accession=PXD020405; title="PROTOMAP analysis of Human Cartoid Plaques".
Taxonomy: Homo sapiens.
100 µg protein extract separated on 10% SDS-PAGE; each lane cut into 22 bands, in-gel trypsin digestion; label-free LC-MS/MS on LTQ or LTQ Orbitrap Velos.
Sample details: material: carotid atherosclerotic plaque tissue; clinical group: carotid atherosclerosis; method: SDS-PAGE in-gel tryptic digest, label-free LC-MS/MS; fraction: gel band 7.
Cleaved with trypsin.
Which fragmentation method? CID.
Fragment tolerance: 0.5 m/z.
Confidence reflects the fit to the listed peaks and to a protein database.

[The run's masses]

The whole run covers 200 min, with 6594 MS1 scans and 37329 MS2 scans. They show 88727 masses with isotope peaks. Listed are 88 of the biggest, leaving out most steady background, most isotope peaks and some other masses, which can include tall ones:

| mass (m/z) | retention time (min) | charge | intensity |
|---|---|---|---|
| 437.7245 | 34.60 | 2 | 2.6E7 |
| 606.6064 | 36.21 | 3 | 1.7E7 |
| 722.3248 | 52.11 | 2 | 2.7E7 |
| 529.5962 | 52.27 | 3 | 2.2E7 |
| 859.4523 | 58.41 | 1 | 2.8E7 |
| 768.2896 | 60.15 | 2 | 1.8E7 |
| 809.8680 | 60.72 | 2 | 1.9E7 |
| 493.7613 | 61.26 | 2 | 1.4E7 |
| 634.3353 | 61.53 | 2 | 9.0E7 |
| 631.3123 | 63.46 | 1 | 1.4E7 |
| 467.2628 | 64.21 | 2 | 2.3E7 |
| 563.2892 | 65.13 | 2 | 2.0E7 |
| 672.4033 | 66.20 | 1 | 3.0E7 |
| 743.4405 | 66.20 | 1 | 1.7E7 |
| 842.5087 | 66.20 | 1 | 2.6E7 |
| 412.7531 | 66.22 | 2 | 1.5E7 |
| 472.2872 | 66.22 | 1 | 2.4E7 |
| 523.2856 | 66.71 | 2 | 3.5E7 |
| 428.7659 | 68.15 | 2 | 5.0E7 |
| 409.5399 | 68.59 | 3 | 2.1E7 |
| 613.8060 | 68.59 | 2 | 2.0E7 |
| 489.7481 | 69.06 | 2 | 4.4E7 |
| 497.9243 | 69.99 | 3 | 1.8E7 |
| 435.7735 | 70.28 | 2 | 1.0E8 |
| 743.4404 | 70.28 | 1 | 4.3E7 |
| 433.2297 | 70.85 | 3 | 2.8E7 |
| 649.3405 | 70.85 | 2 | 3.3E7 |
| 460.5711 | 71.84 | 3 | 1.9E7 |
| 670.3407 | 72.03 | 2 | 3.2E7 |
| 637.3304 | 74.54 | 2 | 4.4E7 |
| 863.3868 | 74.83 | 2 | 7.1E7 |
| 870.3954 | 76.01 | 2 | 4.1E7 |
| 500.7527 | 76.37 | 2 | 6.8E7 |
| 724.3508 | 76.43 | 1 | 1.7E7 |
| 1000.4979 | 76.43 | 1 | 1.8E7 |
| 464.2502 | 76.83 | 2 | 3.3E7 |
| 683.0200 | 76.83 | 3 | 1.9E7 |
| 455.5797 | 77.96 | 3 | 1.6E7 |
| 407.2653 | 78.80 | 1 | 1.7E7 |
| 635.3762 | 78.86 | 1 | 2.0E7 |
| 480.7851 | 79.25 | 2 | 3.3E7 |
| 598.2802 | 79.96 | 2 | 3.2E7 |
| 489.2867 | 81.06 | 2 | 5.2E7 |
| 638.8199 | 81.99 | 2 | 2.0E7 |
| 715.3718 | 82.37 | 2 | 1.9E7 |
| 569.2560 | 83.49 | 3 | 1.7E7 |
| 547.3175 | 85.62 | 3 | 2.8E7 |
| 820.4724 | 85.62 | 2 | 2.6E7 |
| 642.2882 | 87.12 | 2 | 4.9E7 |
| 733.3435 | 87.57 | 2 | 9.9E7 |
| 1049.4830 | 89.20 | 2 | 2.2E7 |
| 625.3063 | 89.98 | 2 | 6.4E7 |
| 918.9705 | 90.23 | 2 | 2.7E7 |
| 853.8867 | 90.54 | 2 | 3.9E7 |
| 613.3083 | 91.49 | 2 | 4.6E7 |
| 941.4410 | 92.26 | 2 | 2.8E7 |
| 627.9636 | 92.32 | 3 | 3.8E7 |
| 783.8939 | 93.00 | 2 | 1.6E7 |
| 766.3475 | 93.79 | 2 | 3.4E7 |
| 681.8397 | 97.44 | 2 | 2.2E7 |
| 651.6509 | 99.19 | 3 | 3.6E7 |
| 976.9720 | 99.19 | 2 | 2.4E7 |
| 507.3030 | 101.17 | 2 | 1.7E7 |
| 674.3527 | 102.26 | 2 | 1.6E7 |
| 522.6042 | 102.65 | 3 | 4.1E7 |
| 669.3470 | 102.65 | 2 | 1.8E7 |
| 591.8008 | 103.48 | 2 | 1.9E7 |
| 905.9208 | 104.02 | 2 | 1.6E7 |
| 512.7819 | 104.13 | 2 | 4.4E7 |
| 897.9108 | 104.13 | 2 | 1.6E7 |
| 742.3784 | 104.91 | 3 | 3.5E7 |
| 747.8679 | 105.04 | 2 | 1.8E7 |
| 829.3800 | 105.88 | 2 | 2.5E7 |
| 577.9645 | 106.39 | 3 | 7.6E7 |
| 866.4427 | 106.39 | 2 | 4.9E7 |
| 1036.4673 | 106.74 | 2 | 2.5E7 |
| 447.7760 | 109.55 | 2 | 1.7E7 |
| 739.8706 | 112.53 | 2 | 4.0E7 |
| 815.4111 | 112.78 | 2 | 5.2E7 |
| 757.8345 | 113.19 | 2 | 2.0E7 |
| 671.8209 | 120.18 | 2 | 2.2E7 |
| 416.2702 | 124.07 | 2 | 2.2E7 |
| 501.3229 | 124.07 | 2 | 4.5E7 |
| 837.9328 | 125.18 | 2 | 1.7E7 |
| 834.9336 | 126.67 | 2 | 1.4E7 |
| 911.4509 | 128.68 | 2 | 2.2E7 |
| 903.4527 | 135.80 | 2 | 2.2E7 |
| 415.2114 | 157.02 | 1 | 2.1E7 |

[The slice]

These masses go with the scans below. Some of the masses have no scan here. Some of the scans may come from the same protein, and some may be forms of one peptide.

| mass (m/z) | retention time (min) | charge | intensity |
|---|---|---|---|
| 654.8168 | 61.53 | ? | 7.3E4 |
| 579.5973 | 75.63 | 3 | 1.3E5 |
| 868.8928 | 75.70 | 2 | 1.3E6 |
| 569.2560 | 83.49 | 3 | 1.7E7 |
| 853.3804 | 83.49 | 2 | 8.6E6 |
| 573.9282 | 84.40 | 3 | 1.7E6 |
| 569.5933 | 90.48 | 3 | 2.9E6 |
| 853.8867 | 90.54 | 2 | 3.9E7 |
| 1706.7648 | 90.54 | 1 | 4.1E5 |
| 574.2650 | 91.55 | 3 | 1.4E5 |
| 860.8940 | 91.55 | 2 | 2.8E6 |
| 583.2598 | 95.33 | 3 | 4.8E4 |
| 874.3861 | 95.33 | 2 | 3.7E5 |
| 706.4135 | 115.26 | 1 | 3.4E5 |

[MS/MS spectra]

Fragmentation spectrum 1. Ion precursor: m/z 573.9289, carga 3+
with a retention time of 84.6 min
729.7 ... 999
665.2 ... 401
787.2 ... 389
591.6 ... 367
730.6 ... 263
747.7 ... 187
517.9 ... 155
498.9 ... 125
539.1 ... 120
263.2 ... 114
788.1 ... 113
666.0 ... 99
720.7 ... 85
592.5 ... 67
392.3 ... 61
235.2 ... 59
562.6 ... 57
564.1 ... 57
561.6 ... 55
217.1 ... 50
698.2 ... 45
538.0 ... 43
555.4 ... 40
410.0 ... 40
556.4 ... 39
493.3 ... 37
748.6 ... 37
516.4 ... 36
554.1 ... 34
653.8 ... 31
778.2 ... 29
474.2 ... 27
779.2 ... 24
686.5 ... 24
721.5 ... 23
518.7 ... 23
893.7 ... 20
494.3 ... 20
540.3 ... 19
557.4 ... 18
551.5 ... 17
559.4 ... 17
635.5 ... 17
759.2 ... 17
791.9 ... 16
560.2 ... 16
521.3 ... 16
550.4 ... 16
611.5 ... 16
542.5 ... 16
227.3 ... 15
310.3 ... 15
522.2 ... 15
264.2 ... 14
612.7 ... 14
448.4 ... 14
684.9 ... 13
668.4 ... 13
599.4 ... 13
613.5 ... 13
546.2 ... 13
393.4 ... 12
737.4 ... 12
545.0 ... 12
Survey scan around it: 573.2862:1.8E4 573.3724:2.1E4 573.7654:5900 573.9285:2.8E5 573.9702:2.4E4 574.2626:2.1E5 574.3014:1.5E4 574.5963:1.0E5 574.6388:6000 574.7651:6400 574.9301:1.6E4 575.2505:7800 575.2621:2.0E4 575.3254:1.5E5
First choice: FDEFFSEGC[Propionamide]APGSKK
Chance of being right: 70%
Other possibilities: other - 30%
Peak annotations:
  516.4 y5
  410.0 y8(2+)
  517.9 y10(2+)
  591.6 y11(2+)
  665.2 y12(2+)
  729.7 y13(2+)
  787.2 y14(2+)
  263.2 b2
  392.3 b3
  539.1 b4
  686.5 b5
  720.7 y13-H2O(2+)
  235.2 a2
  393.4 b3 13C

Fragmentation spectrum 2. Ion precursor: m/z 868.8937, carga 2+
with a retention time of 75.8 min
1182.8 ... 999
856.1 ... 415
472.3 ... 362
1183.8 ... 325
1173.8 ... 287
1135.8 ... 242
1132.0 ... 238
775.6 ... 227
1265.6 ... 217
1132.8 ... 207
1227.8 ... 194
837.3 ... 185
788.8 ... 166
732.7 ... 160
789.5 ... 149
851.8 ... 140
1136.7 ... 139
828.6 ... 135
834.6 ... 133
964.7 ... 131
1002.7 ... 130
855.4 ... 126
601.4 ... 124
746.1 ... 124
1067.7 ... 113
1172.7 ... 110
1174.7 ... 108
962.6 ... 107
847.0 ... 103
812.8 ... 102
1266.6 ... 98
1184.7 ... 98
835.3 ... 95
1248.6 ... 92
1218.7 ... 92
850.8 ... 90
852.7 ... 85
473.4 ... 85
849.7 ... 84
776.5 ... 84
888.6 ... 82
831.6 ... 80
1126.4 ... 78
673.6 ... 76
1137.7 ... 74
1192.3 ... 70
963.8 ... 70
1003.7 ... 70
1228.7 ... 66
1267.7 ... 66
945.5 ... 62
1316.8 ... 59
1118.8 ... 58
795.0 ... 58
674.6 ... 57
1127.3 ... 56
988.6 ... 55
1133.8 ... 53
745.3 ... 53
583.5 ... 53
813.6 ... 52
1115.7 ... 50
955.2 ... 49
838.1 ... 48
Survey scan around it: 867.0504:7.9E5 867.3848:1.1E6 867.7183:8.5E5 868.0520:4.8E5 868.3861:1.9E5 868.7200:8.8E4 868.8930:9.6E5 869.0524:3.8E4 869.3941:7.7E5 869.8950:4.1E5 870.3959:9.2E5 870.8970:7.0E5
First choice: LC[Carbamidomethyl]M[Oxidation]GSGLNLC[Propionamide]EPNNK
Chance of being right: 90%
Other possibilities: nothing close
Peak annotations:
  472.3 y4
  601.4 y5
  775.6 y6
  888.6 y7
  1002.7 y8
  1115.7 y9
  1172.7 y10
  1316.8 y12
  732.7 y13(2+)
  962.6 b9
  1265.6 b11
  583.5 y5-H2O
  945.5 b9-NH3
  1248.6 b11-NH3
  473.4 y4 13C
  776.5 y6 13C
  963.8 b9 13C
  1003.7 y8 13C
  1266.6 b11 13C

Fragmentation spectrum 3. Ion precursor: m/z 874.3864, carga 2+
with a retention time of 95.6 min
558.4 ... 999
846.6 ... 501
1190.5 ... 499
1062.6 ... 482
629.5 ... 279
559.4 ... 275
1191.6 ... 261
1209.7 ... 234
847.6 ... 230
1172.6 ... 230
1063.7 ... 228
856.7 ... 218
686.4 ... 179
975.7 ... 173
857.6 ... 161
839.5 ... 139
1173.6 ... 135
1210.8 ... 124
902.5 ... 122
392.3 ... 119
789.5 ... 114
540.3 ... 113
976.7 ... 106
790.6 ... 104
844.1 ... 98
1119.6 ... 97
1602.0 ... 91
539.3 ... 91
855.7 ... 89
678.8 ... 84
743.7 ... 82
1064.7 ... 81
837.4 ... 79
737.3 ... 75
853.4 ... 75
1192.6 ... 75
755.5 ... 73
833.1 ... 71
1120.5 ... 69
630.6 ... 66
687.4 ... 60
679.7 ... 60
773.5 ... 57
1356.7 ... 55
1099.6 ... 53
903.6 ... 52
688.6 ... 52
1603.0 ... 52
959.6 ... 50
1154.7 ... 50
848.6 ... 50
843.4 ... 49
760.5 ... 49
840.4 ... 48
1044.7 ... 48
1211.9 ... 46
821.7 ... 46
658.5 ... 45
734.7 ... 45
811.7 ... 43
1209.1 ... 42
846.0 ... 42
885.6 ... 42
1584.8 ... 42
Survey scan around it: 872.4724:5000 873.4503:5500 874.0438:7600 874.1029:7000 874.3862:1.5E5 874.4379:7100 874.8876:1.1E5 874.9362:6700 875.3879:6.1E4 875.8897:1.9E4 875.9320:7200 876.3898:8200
First choice: FDEFFSEGC[Carbamidomethyl]APGSK[Acetyl]K
Chance of being right: 90%
Other possibilities: nothing close
Peak annotations:
  558.4 y5
  629.5 y6
  789.5 y7
  846.6 y8
  975.7 y9
  1062.6 y10
  1209.7 y11
  1356.7 y12
  678.8 y12(2+)
  743.7 y13(2+)
  392.3 b3
  539.3 b4
  686.4 b5
  773.5 b6
  902.5 b7
  959.6 b8
  1119.6 b9
  1190.5 b10
  1044.7 y10-H2O
  755.5 b6-H2O
  1172.6 b10-H2O
  1584.8 b14-NH3
  658.5 a5
  559.4 y5 13C
  630.6 y6 13C
  687.4 b5 13C
  847.6 y8 13C
  903.6 b7 13C
  976.7 y9 13C
  1063.7 y10 13C
  1120.5 b9 13C
  1173.6 b10-H2O 13C
  1191.6 b10 13C
  1210.8 y11 13C

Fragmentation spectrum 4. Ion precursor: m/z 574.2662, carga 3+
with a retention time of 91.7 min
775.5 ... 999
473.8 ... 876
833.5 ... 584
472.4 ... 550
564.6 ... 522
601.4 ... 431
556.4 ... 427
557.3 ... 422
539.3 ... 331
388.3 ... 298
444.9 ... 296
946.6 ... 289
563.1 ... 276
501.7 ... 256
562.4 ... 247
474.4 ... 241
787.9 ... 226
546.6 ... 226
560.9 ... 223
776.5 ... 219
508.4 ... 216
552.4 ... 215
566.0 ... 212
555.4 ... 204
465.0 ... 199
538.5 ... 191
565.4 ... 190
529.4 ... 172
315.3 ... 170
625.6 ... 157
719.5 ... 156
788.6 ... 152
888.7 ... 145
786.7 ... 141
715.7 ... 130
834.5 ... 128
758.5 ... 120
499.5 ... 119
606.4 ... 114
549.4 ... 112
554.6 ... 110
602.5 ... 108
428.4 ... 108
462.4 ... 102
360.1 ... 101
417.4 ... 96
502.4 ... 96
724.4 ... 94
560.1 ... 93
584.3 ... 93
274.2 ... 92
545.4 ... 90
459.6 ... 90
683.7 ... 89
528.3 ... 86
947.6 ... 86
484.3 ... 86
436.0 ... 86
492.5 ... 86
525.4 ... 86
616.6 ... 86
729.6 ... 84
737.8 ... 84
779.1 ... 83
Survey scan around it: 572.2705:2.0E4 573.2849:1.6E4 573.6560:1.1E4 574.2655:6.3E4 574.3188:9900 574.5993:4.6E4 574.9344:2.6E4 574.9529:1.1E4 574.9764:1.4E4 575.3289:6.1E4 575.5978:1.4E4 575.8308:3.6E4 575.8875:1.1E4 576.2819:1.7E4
Against scan 2, this peptide measures about 16.00 Da lighter. Recurring here: scan 2's y4, y5 and y6. Moved by the same mass, divided by the ion's charge: that scan's b9 to 946.6, y13(2+) to 724.4.
First choice: LC[Carbamidomethyl]MGSGLNLC[Propionamide]EPNNK
Chance of being right: 90%
Other possibilities: nothing close
Peak annotations:
  472.4 y4
  601.4 y5
  775.5 y6
  444.9 y7(2+)
  724.4 y13(2+)
  274.2 b2
  462.4 b4
  606.4 b6
  719.5 b7
  833.5 b8
  417.4 b8(2+)
  946.6 b9
  473.8 b9(2+)
  560.9 b10(2+)
  625.6 b11(2+)
  787.9 b14(2+)
  584.3 y5-NH3
  549.4 b5 or y9-H2O(2+)
  602.5 y5 13C
  776.5 y6 13C
  834.5 b8 13C
  947.6 b9 13C

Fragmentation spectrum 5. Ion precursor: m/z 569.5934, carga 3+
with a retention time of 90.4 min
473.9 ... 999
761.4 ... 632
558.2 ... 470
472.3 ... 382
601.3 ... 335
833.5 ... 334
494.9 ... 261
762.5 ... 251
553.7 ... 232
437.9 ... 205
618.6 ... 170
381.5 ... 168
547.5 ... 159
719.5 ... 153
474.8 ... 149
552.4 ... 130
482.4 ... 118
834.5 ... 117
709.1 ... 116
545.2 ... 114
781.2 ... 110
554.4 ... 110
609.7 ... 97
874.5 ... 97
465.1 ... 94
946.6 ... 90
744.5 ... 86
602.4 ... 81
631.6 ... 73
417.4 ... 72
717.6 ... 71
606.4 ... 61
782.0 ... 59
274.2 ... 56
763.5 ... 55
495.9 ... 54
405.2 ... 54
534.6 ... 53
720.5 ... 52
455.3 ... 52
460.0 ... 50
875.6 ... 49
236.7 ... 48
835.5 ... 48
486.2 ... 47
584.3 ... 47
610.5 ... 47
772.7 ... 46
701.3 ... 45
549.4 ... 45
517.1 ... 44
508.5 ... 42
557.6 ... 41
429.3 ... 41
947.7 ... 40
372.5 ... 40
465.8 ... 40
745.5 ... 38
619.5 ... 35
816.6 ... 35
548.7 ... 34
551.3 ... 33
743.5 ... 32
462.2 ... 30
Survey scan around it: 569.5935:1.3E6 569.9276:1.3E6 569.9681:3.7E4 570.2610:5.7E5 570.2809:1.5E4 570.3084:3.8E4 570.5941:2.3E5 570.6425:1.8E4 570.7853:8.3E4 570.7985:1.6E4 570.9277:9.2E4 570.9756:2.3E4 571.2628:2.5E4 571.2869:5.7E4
Compared with scan 4, this peptide measures about 14.02 Da lighter. The peaks in common include scan 4's b6, b7, b8, b8(2+), b9, b9(2+), y4 and y5. Moved by the same mass, divided by the ion's charge: scan 4's b11(2+) to 618.6, b14(2+) to 781.2, y6 to 761.4, y7(2+) to 437.9, y13(2+) to 717.6.
First choice: LC[Carbamidomethyl]MGSGLNLC[Carbamidomethyl]EPNNK
Chance of being right: 99%
Other possibilities: nothing close
Peak annotations:
  472.3 y4
  236.7 y4(2+)
  601.3 y5
  761.4 y6
  381.5 y6(2+)
  874.5 y7
  437.9 y7(2+)
  494.9 y8(2+)
  551.3 y9(2+)
  717.6 y13(2+)
  274.2 b2
  405.2 b3
  462.2 b4
  549.4 b5
  606.4 b6
  719.5 b7
  833.5 b8
  417.4 b8(2+)
  946.6 b9
  473.9 b9(2+)
  618.6 b11(2+)
  781.2 b14(2+)
  455.3 y4-NH3
  743.5 y6-H2O
  744.5 y6-NH3
  602.4 y5 13C
  720.5 b7 13C
  745.5 y6-NH3 13C
  762.5 y6 13C
  834.5 b8 13C
  875.6 y7 13C
  947.7 b9 13C

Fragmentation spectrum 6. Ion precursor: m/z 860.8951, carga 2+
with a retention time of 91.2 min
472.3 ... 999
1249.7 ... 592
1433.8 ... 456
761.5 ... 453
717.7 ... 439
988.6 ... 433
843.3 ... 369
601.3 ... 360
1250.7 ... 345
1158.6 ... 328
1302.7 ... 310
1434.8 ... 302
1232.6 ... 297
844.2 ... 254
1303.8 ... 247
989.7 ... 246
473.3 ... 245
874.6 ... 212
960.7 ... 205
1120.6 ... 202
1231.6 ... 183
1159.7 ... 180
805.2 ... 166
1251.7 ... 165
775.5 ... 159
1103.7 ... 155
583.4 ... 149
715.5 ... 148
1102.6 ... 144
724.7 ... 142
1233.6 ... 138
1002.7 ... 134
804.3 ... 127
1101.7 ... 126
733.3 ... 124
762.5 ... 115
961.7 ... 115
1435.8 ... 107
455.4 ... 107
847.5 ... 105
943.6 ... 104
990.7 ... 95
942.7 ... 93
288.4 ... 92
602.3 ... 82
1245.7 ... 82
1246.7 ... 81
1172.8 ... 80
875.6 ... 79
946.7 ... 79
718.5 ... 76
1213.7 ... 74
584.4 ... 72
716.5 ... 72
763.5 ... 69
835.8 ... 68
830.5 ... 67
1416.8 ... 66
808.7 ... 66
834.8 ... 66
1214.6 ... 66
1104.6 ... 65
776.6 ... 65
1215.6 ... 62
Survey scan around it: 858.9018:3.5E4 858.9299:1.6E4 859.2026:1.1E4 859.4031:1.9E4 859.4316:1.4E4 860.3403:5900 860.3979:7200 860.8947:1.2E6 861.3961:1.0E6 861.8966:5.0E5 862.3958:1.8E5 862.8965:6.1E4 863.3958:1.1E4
Against scan 5, the neutral mass is about 14.02 Da heavier. Shared peaks include that scan's y4, y5, y6, y7 and y13(2+). Moved by the same mass: that scan's b2 to 288.4, b7 to 733.3, b8 to 847.5.
First choice: LC[Propionamide]MGSGLNLC[Carbamidomethyl]EPNNK
Chance of being right: 90%
Other possibilities: nothing close
Peak annotations:
  472.3 y4
  601.3 y5
  761.5 y6
  874.6 y7
  988.6 y8
  1101.7 y9
  1158.6 y10
  1245.7 y11
  1302.7 y12
  1433.8 y13
  717.7 y13(2+)
  288.4 b2
  733.3 b7
  847.5 b8
  1120.6 b10
  1249.7 b11
  455.4 y4-NH3
  583.4 y5-H2O
  1416.8 y13-NH3
  715.5 b7-H2O
  830.5 b8-NH3
  943.6 b9-NH3
  1102.6 b10-H2O
  1103.7 b10-NH3
  1231.6 b11-H2O
  1232.6 b11-NH3
  473.3 y4 13C
  762.5 y6 13C
  875.6 y7 13C
  989.7 y8 13C
  1104.6 b10-NH3 13C
  1159.7 y10 13C
  1233.6 b11-NH3 13C
  1250.7 b11 13C
  1303.8 y12 13C
  1434.8 y13 13C

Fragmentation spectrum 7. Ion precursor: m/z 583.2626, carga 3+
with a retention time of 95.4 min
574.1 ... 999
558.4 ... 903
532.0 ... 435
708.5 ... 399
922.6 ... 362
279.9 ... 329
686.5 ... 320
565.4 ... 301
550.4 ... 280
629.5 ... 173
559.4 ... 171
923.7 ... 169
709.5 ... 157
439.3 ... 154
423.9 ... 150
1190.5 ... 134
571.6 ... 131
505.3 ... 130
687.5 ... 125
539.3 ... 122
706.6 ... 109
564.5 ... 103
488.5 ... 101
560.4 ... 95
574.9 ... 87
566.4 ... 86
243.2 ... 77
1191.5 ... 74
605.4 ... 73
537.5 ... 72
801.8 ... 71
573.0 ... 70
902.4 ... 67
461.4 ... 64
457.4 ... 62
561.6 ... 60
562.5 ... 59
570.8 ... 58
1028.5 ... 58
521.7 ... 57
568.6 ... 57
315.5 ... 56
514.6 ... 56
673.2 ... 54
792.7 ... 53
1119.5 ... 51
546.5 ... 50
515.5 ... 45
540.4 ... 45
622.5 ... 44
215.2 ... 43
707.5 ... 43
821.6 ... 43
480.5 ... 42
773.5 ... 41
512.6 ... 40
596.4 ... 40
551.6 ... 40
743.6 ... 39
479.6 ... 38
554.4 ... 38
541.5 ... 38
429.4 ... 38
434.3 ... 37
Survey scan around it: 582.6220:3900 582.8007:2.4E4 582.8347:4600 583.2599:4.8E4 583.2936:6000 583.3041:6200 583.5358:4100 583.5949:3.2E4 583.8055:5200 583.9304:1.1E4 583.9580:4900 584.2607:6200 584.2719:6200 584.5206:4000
Same neutral mass as scan 3, in a different charge state and at about the same time. Recurring here: that scan's b5, b6, b7, b9, b10, y5, y6 and y13(2+).
First choice: FDEFFSEGC[Carbamidomethyl]APGSK[Acetyl]K
Chance of being right: 85%
Other possibilities: FDEFFSEGC[Carbamidomethyl]APGSKK[Acetyl] - 5%
Peak annotations (best match):
  461.4 y4
  558.4 y5
  279.9 y5(2+)
  629.5 y6
  423.9 y8(2+)
  488.5 y9(2+)
  532.0 y10(2+)
  605.4 y11(2+)
  743.6 y13(2+)
  539.3 b4
  686.5 b5
  773.5 b6
  902.4 b7
  1119.5 b9
  1190.5 b10
  559.4 y5 13C
  687.5 b5 13C
  1191.5 b10 13C

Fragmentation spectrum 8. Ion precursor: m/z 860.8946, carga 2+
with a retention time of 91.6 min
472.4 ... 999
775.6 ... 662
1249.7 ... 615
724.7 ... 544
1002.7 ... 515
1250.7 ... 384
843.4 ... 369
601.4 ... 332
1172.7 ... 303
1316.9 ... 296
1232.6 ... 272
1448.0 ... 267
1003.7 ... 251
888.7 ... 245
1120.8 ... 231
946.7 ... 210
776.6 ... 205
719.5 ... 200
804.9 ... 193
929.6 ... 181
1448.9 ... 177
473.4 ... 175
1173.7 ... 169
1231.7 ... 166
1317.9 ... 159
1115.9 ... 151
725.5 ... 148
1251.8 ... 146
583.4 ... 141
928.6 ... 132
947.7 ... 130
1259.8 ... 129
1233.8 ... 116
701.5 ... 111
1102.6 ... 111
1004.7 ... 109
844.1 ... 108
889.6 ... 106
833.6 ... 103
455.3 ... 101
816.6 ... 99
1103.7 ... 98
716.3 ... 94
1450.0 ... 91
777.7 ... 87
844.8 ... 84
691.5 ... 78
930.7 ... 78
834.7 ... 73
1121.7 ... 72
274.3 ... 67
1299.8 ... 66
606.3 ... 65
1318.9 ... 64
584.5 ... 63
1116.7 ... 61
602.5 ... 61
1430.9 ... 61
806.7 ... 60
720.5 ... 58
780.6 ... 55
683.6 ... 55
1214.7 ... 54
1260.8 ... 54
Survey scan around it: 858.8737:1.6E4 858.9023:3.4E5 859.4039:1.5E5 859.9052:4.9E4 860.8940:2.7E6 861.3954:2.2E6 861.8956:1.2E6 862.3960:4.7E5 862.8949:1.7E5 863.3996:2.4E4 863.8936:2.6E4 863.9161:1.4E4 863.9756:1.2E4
Same precursor as scan 6 and at about the same time. A modification may sit on another residue here, which would move the fragments between the two sites. Shared peaks include that scan's b10, b11, y4 and y5.
First choice: LC[Carbamidomethyl]MGSGLNLC[Propionamide]EPNNK
Chance of being right: 90%
Other possibilities: nothing close
Peak annotations:
  472.4 y4
  601.4 y5
  775.6 y6
  888.7 y7
  1002.7 y8
  1115.9 y9
  1172.7 y10
  1259.8 y11
  1316.9 y12
  1448.0 y13
  724.7 y13(2+)
  274.3 b2
  606.3 b6
  719.5 b7
  833.6 b8
  946.7 b9
  1120.8 b10
  1249.7 b11
  583.4 y5-H2O
  1299.8 y12-NH3
  1430.9 y13-NH3
  701.5 b7-H2O
  816.6 b8-NH3
  928.6 b9-H2O
  929.6 b9-NH3
  1102.6 b10-H2O
  1231.7 b11-H2O
  1232.6 b11-NH3
  691.5 a7
  473.4 y4 13C
  602.5 y5 13C
  720.5 b7 13C
  776.6 y6 13C
  889.6 y7 13C
  930.7 b9-NH3 13C
  947.7 b9 13C
  1003.7 y8 13C
  1116.7 y9 13C
  1121.7 b10 13C
  1173.7 y10 13C
  1233.8 b11-NH3 13C
  1250.7 b11 13C
  1260.8 y11 13C
  1317.9 y12 13C
  1448.9 y13 13C

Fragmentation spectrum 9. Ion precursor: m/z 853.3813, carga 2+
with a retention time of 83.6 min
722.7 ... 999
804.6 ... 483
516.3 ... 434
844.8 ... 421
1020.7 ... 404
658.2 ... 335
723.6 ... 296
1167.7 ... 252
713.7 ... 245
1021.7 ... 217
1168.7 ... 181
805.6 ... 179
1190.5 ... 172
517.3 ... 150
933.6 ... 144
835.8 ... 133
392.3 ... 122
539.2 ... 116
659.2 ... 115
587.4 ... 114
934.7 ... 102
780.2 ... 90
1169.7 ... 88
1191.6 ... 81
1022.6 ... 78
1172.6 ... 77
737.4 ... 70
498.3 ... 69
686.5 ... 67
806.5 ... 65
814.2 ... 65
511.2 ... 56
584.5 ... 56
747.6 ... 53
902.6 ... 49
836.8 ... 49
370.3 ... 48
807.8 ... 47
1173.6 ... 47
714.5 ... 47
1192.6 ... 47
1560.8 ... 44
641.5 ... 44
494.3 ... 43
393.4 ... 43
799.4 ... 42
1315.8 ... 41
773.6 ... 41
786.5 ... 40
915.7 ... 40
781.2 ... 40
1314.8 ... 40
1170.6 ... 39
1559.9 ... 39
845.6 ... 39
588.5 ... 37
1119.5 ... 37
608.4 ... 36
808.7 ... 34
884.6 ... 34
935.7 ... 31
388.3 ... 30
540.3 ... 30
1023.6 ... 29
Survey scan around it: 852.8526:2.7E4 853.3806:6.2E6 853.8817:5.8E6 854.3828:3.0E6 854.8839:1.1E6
Compared with scan 3, the neutral mass is about 42.01 Da lighter. The peaks in common include that scan's b3, b4, b5, b6, b7, b9 and b10. Moved by the same mass: scan 3's y5 to 516.3, y6 to 587.4, y7 to 747.6, y8 to 804.6, y9 to 933.6.
First choice: FDEFFSEGC[Carbamidomethyl]APGSKK
Chance of being right: 99%
Other possibilities: nothing close
Peak annotations:
  516.3 y5
  587.4 y6
  747.6 y7
  804.6 y8
  933.6 y9
  1020.7 y10
  1167.7 y11
  584.5 y11(2+)
  1314.8 y12
  658.2 y12(2+)
  722.7 y13(2+)
  780.2 y14(2+)
  392.3 b3
  539.2 b4
  686.5 b5
  773.6 b6
  902.6 b7
  1119.5 b9
  1190.5 b10
  1559.9 b14
  786.5 y8-H2O
  915.7 y9-H2O
  713.7 y13-H2O(2+)
  884.6 b7-H2O
  1172.6 b10-H2O
  844.8 parent-H2O(2+)
  393.4 b3 13C
  517.3 y5 13C
  540.3 b4 13C
  588.5 y6 13C
  805.6 y8 13C
  934.7 y9 13C
  1021.7 y10 13C
  1168.7 y11 13C
  1173.6 b10-H2O 13C
  1191.6 b10 13C
  1315.8 y12 13C
  1560.8 b14 13C

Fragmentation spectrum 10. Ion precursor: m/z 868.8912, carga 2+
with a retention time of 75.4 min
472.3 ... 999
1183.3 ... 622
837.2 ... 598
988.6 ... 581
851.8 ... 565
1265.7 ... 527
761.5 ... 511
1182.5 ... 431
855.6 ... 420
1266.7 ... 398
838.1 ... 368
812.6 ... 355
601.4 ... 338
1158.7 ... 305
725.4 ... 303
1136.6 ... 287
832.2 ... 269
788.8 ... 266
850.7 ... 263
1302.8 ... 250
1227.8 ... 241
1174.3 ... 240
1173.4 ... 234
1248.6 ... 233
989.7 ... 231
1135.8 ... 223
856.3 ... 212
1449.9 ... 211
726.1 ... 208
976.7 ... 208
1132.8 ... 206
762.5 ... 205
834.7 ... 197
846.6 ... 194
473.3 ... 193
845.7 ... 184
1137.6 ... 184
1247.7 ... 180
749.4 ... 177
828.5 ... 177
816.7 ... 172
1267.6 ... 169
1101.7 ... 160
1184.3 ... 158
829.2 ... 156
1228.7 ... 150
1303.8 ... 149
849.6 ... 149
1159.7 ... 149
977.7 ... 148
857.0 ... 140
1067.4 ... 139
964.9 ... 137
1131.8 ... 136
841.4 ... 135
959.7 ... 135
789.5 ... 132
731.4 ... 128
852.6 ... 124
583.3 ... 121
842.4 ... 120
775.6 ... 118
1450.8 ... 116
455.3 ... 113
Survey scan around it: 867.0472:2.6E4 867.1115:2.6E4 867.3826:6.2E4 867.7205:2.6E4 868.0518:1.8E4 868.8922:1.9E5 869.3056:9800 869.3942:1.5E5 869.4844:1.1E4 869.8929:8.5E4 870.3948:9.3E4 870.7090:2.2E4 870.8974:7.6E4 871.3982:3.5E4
Same precursor as scan 2 and at about the same time. A modification may sit on another residue here, which would move the fragments between the two sites. The peaks in common include scan 2's b11, y4 and y5.
First choice: LC[Propionamide]M[Oxidation]GSGLNLC[Carbamidomethyl]EPNNK
Chance of being right: 90%
Other possibilities: nothing close
Peak annotations:
  472.3 y4
  601.4 y5
  761.5 y6
  988.6 y8
  1101.7 y9
  1158.7 y10
  1302.8 y12
  1449.9 y13
  725.4 y13(2+)
  812.6 y14(2+)
  749.4 b7
  976.7 b9
  1136.6 b10
  1265.7 b11
  455.3 y4-NH3
  731.4 b7-H2O
  959.7 b9-NH3
  1247.7 b11-H2O
  1248.6 b11-NH3
  473.3 y4 13C
  762.5 y6 13C
  977.7 b9 13C
  989.7 y8 13C
  1137.6 b10 13C
  1159.7 y10 13C
  1266.7 b11 13C
  1303.8 y12 13C
  1450.8 y13 13C

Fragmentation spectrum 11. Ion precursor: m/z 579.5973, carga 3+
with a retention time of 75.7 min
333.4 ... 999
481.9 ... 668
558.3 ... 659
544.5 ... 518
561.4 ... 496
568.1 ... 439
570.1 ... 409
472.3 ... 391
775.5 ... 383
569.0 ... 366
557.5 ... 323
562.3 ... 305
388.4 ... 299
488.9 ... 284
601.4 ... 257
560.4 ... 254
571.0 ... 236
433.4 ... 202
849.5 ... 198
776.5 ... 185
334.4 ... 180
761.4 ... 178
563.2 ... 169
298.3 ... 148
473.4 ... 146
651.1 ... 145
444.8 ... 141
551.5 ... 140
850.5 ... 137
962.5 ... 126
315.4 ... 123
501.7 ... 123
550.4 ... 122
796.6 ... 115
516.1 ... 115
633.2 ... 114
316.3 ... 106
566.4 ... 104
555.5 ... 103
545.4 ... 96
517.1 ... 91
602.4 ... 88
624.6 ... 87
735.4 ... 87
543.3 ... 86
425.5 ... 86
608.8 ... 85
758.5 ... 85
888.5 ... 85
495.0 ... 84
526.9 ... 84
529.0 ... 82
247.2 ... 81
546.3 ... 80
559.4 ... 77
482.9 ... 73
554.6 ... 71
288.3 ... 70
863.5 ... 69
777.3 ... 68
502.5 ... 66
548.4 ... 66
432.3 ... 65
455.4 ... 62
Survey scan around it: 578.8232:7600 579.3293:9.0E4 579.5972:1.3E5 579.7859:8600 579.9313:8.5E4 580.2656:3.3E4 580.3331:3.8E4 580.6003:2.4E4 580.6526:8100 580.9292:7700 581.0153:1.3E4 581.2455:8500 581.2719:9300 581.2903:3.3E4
First choice: LC[Carbamidomethyl]M[Oxidation]GSGLNLC[Propionamide]EPNNK
Chance of being right: 40%
Other possibilities: other - 60%
Peak annotations:
  472.3 y4
  601.4 y5
  775.5 y6
  388.4 y6(2+)
  888.5 y7
  444.8 y7(2+)
  501.7 y8(2+)
  558.3 y9(2+)
  735.4 b7
  849.5 b8
  425.5 b8(2+)
  962.5 b9
  481.9 b9(2+)
  455.4 y4-NH3
  473.4 y4 13C
  602.4 y5 13C
  776.5 y6 13C
  850.5 b8 13C

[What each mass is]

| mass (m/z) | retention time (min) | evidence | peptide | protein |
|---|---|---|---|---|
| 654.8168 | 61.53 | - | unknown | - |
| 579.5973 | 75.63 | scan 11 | LC[Carbamidomethyl]M[Oxidation]GSGLNLC[Propionamide]EPNNK (only a guess) | TF, if the peptide is right |
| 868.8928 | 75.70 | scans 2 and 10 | LC[Carbamidomethyl]M[Oxidation]GSGLNLC[Propionamide]EPNNK | TF |
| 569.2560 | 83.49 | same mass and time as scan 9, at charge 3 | FDEFFSEGC[Carbamidomethyl]APGSKK | TF |
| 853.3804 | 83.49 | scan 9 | FDEFFSEGC[Carbamidomethyl]APGSKK | TF |
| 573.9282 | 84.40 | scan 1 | FDEFFSEGC[Propionamide]APGSKK (uncertain) | TF, if the peptide is right |
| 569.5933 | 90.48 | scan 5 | LC[Carbamidomethyl]MGSGLNLC[Carbamidomethyl]EPNNK | TF |
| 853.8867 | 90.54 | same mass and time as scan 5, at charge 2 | LC[Carbamidomethyl]MGSGLNLC[Carbamidomethyl]EPNNK | TF |
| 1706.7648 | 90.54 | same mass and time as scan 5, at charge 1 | LC[Carbamidomethyl]MGSGLNLC[Carbamidomethyl]EPNNK | TF |
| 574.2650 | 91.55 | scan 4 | LC[Carbamidomethyl]MGSGLNLC[Propionamide]EPNNK | TF |
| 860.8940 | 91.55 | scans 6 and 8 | LC[Carbamidomethyl]MGSGLNLC[Propionamide]EPNNK | TF |
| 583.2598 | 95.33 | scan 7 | FDEFFSEGC[Carbamidomethyl]APGSK[Acetyl]K (site uncertain) | TF |
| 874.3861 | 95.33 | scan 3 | FDEFFSEGC[Carbamidomethyl]APGSK[Acetyl]K | TF |
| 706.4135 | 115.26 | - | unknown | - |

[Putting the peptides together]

- Scans 2, 3, 4, 5, 6, 7, 8, 9 and 10: 2 peptides of Serotransferrin (TF, P02787). These scans cover residues 495-509 and 516-530 of its 698 residues. Scans 1 and 11 may belong here too.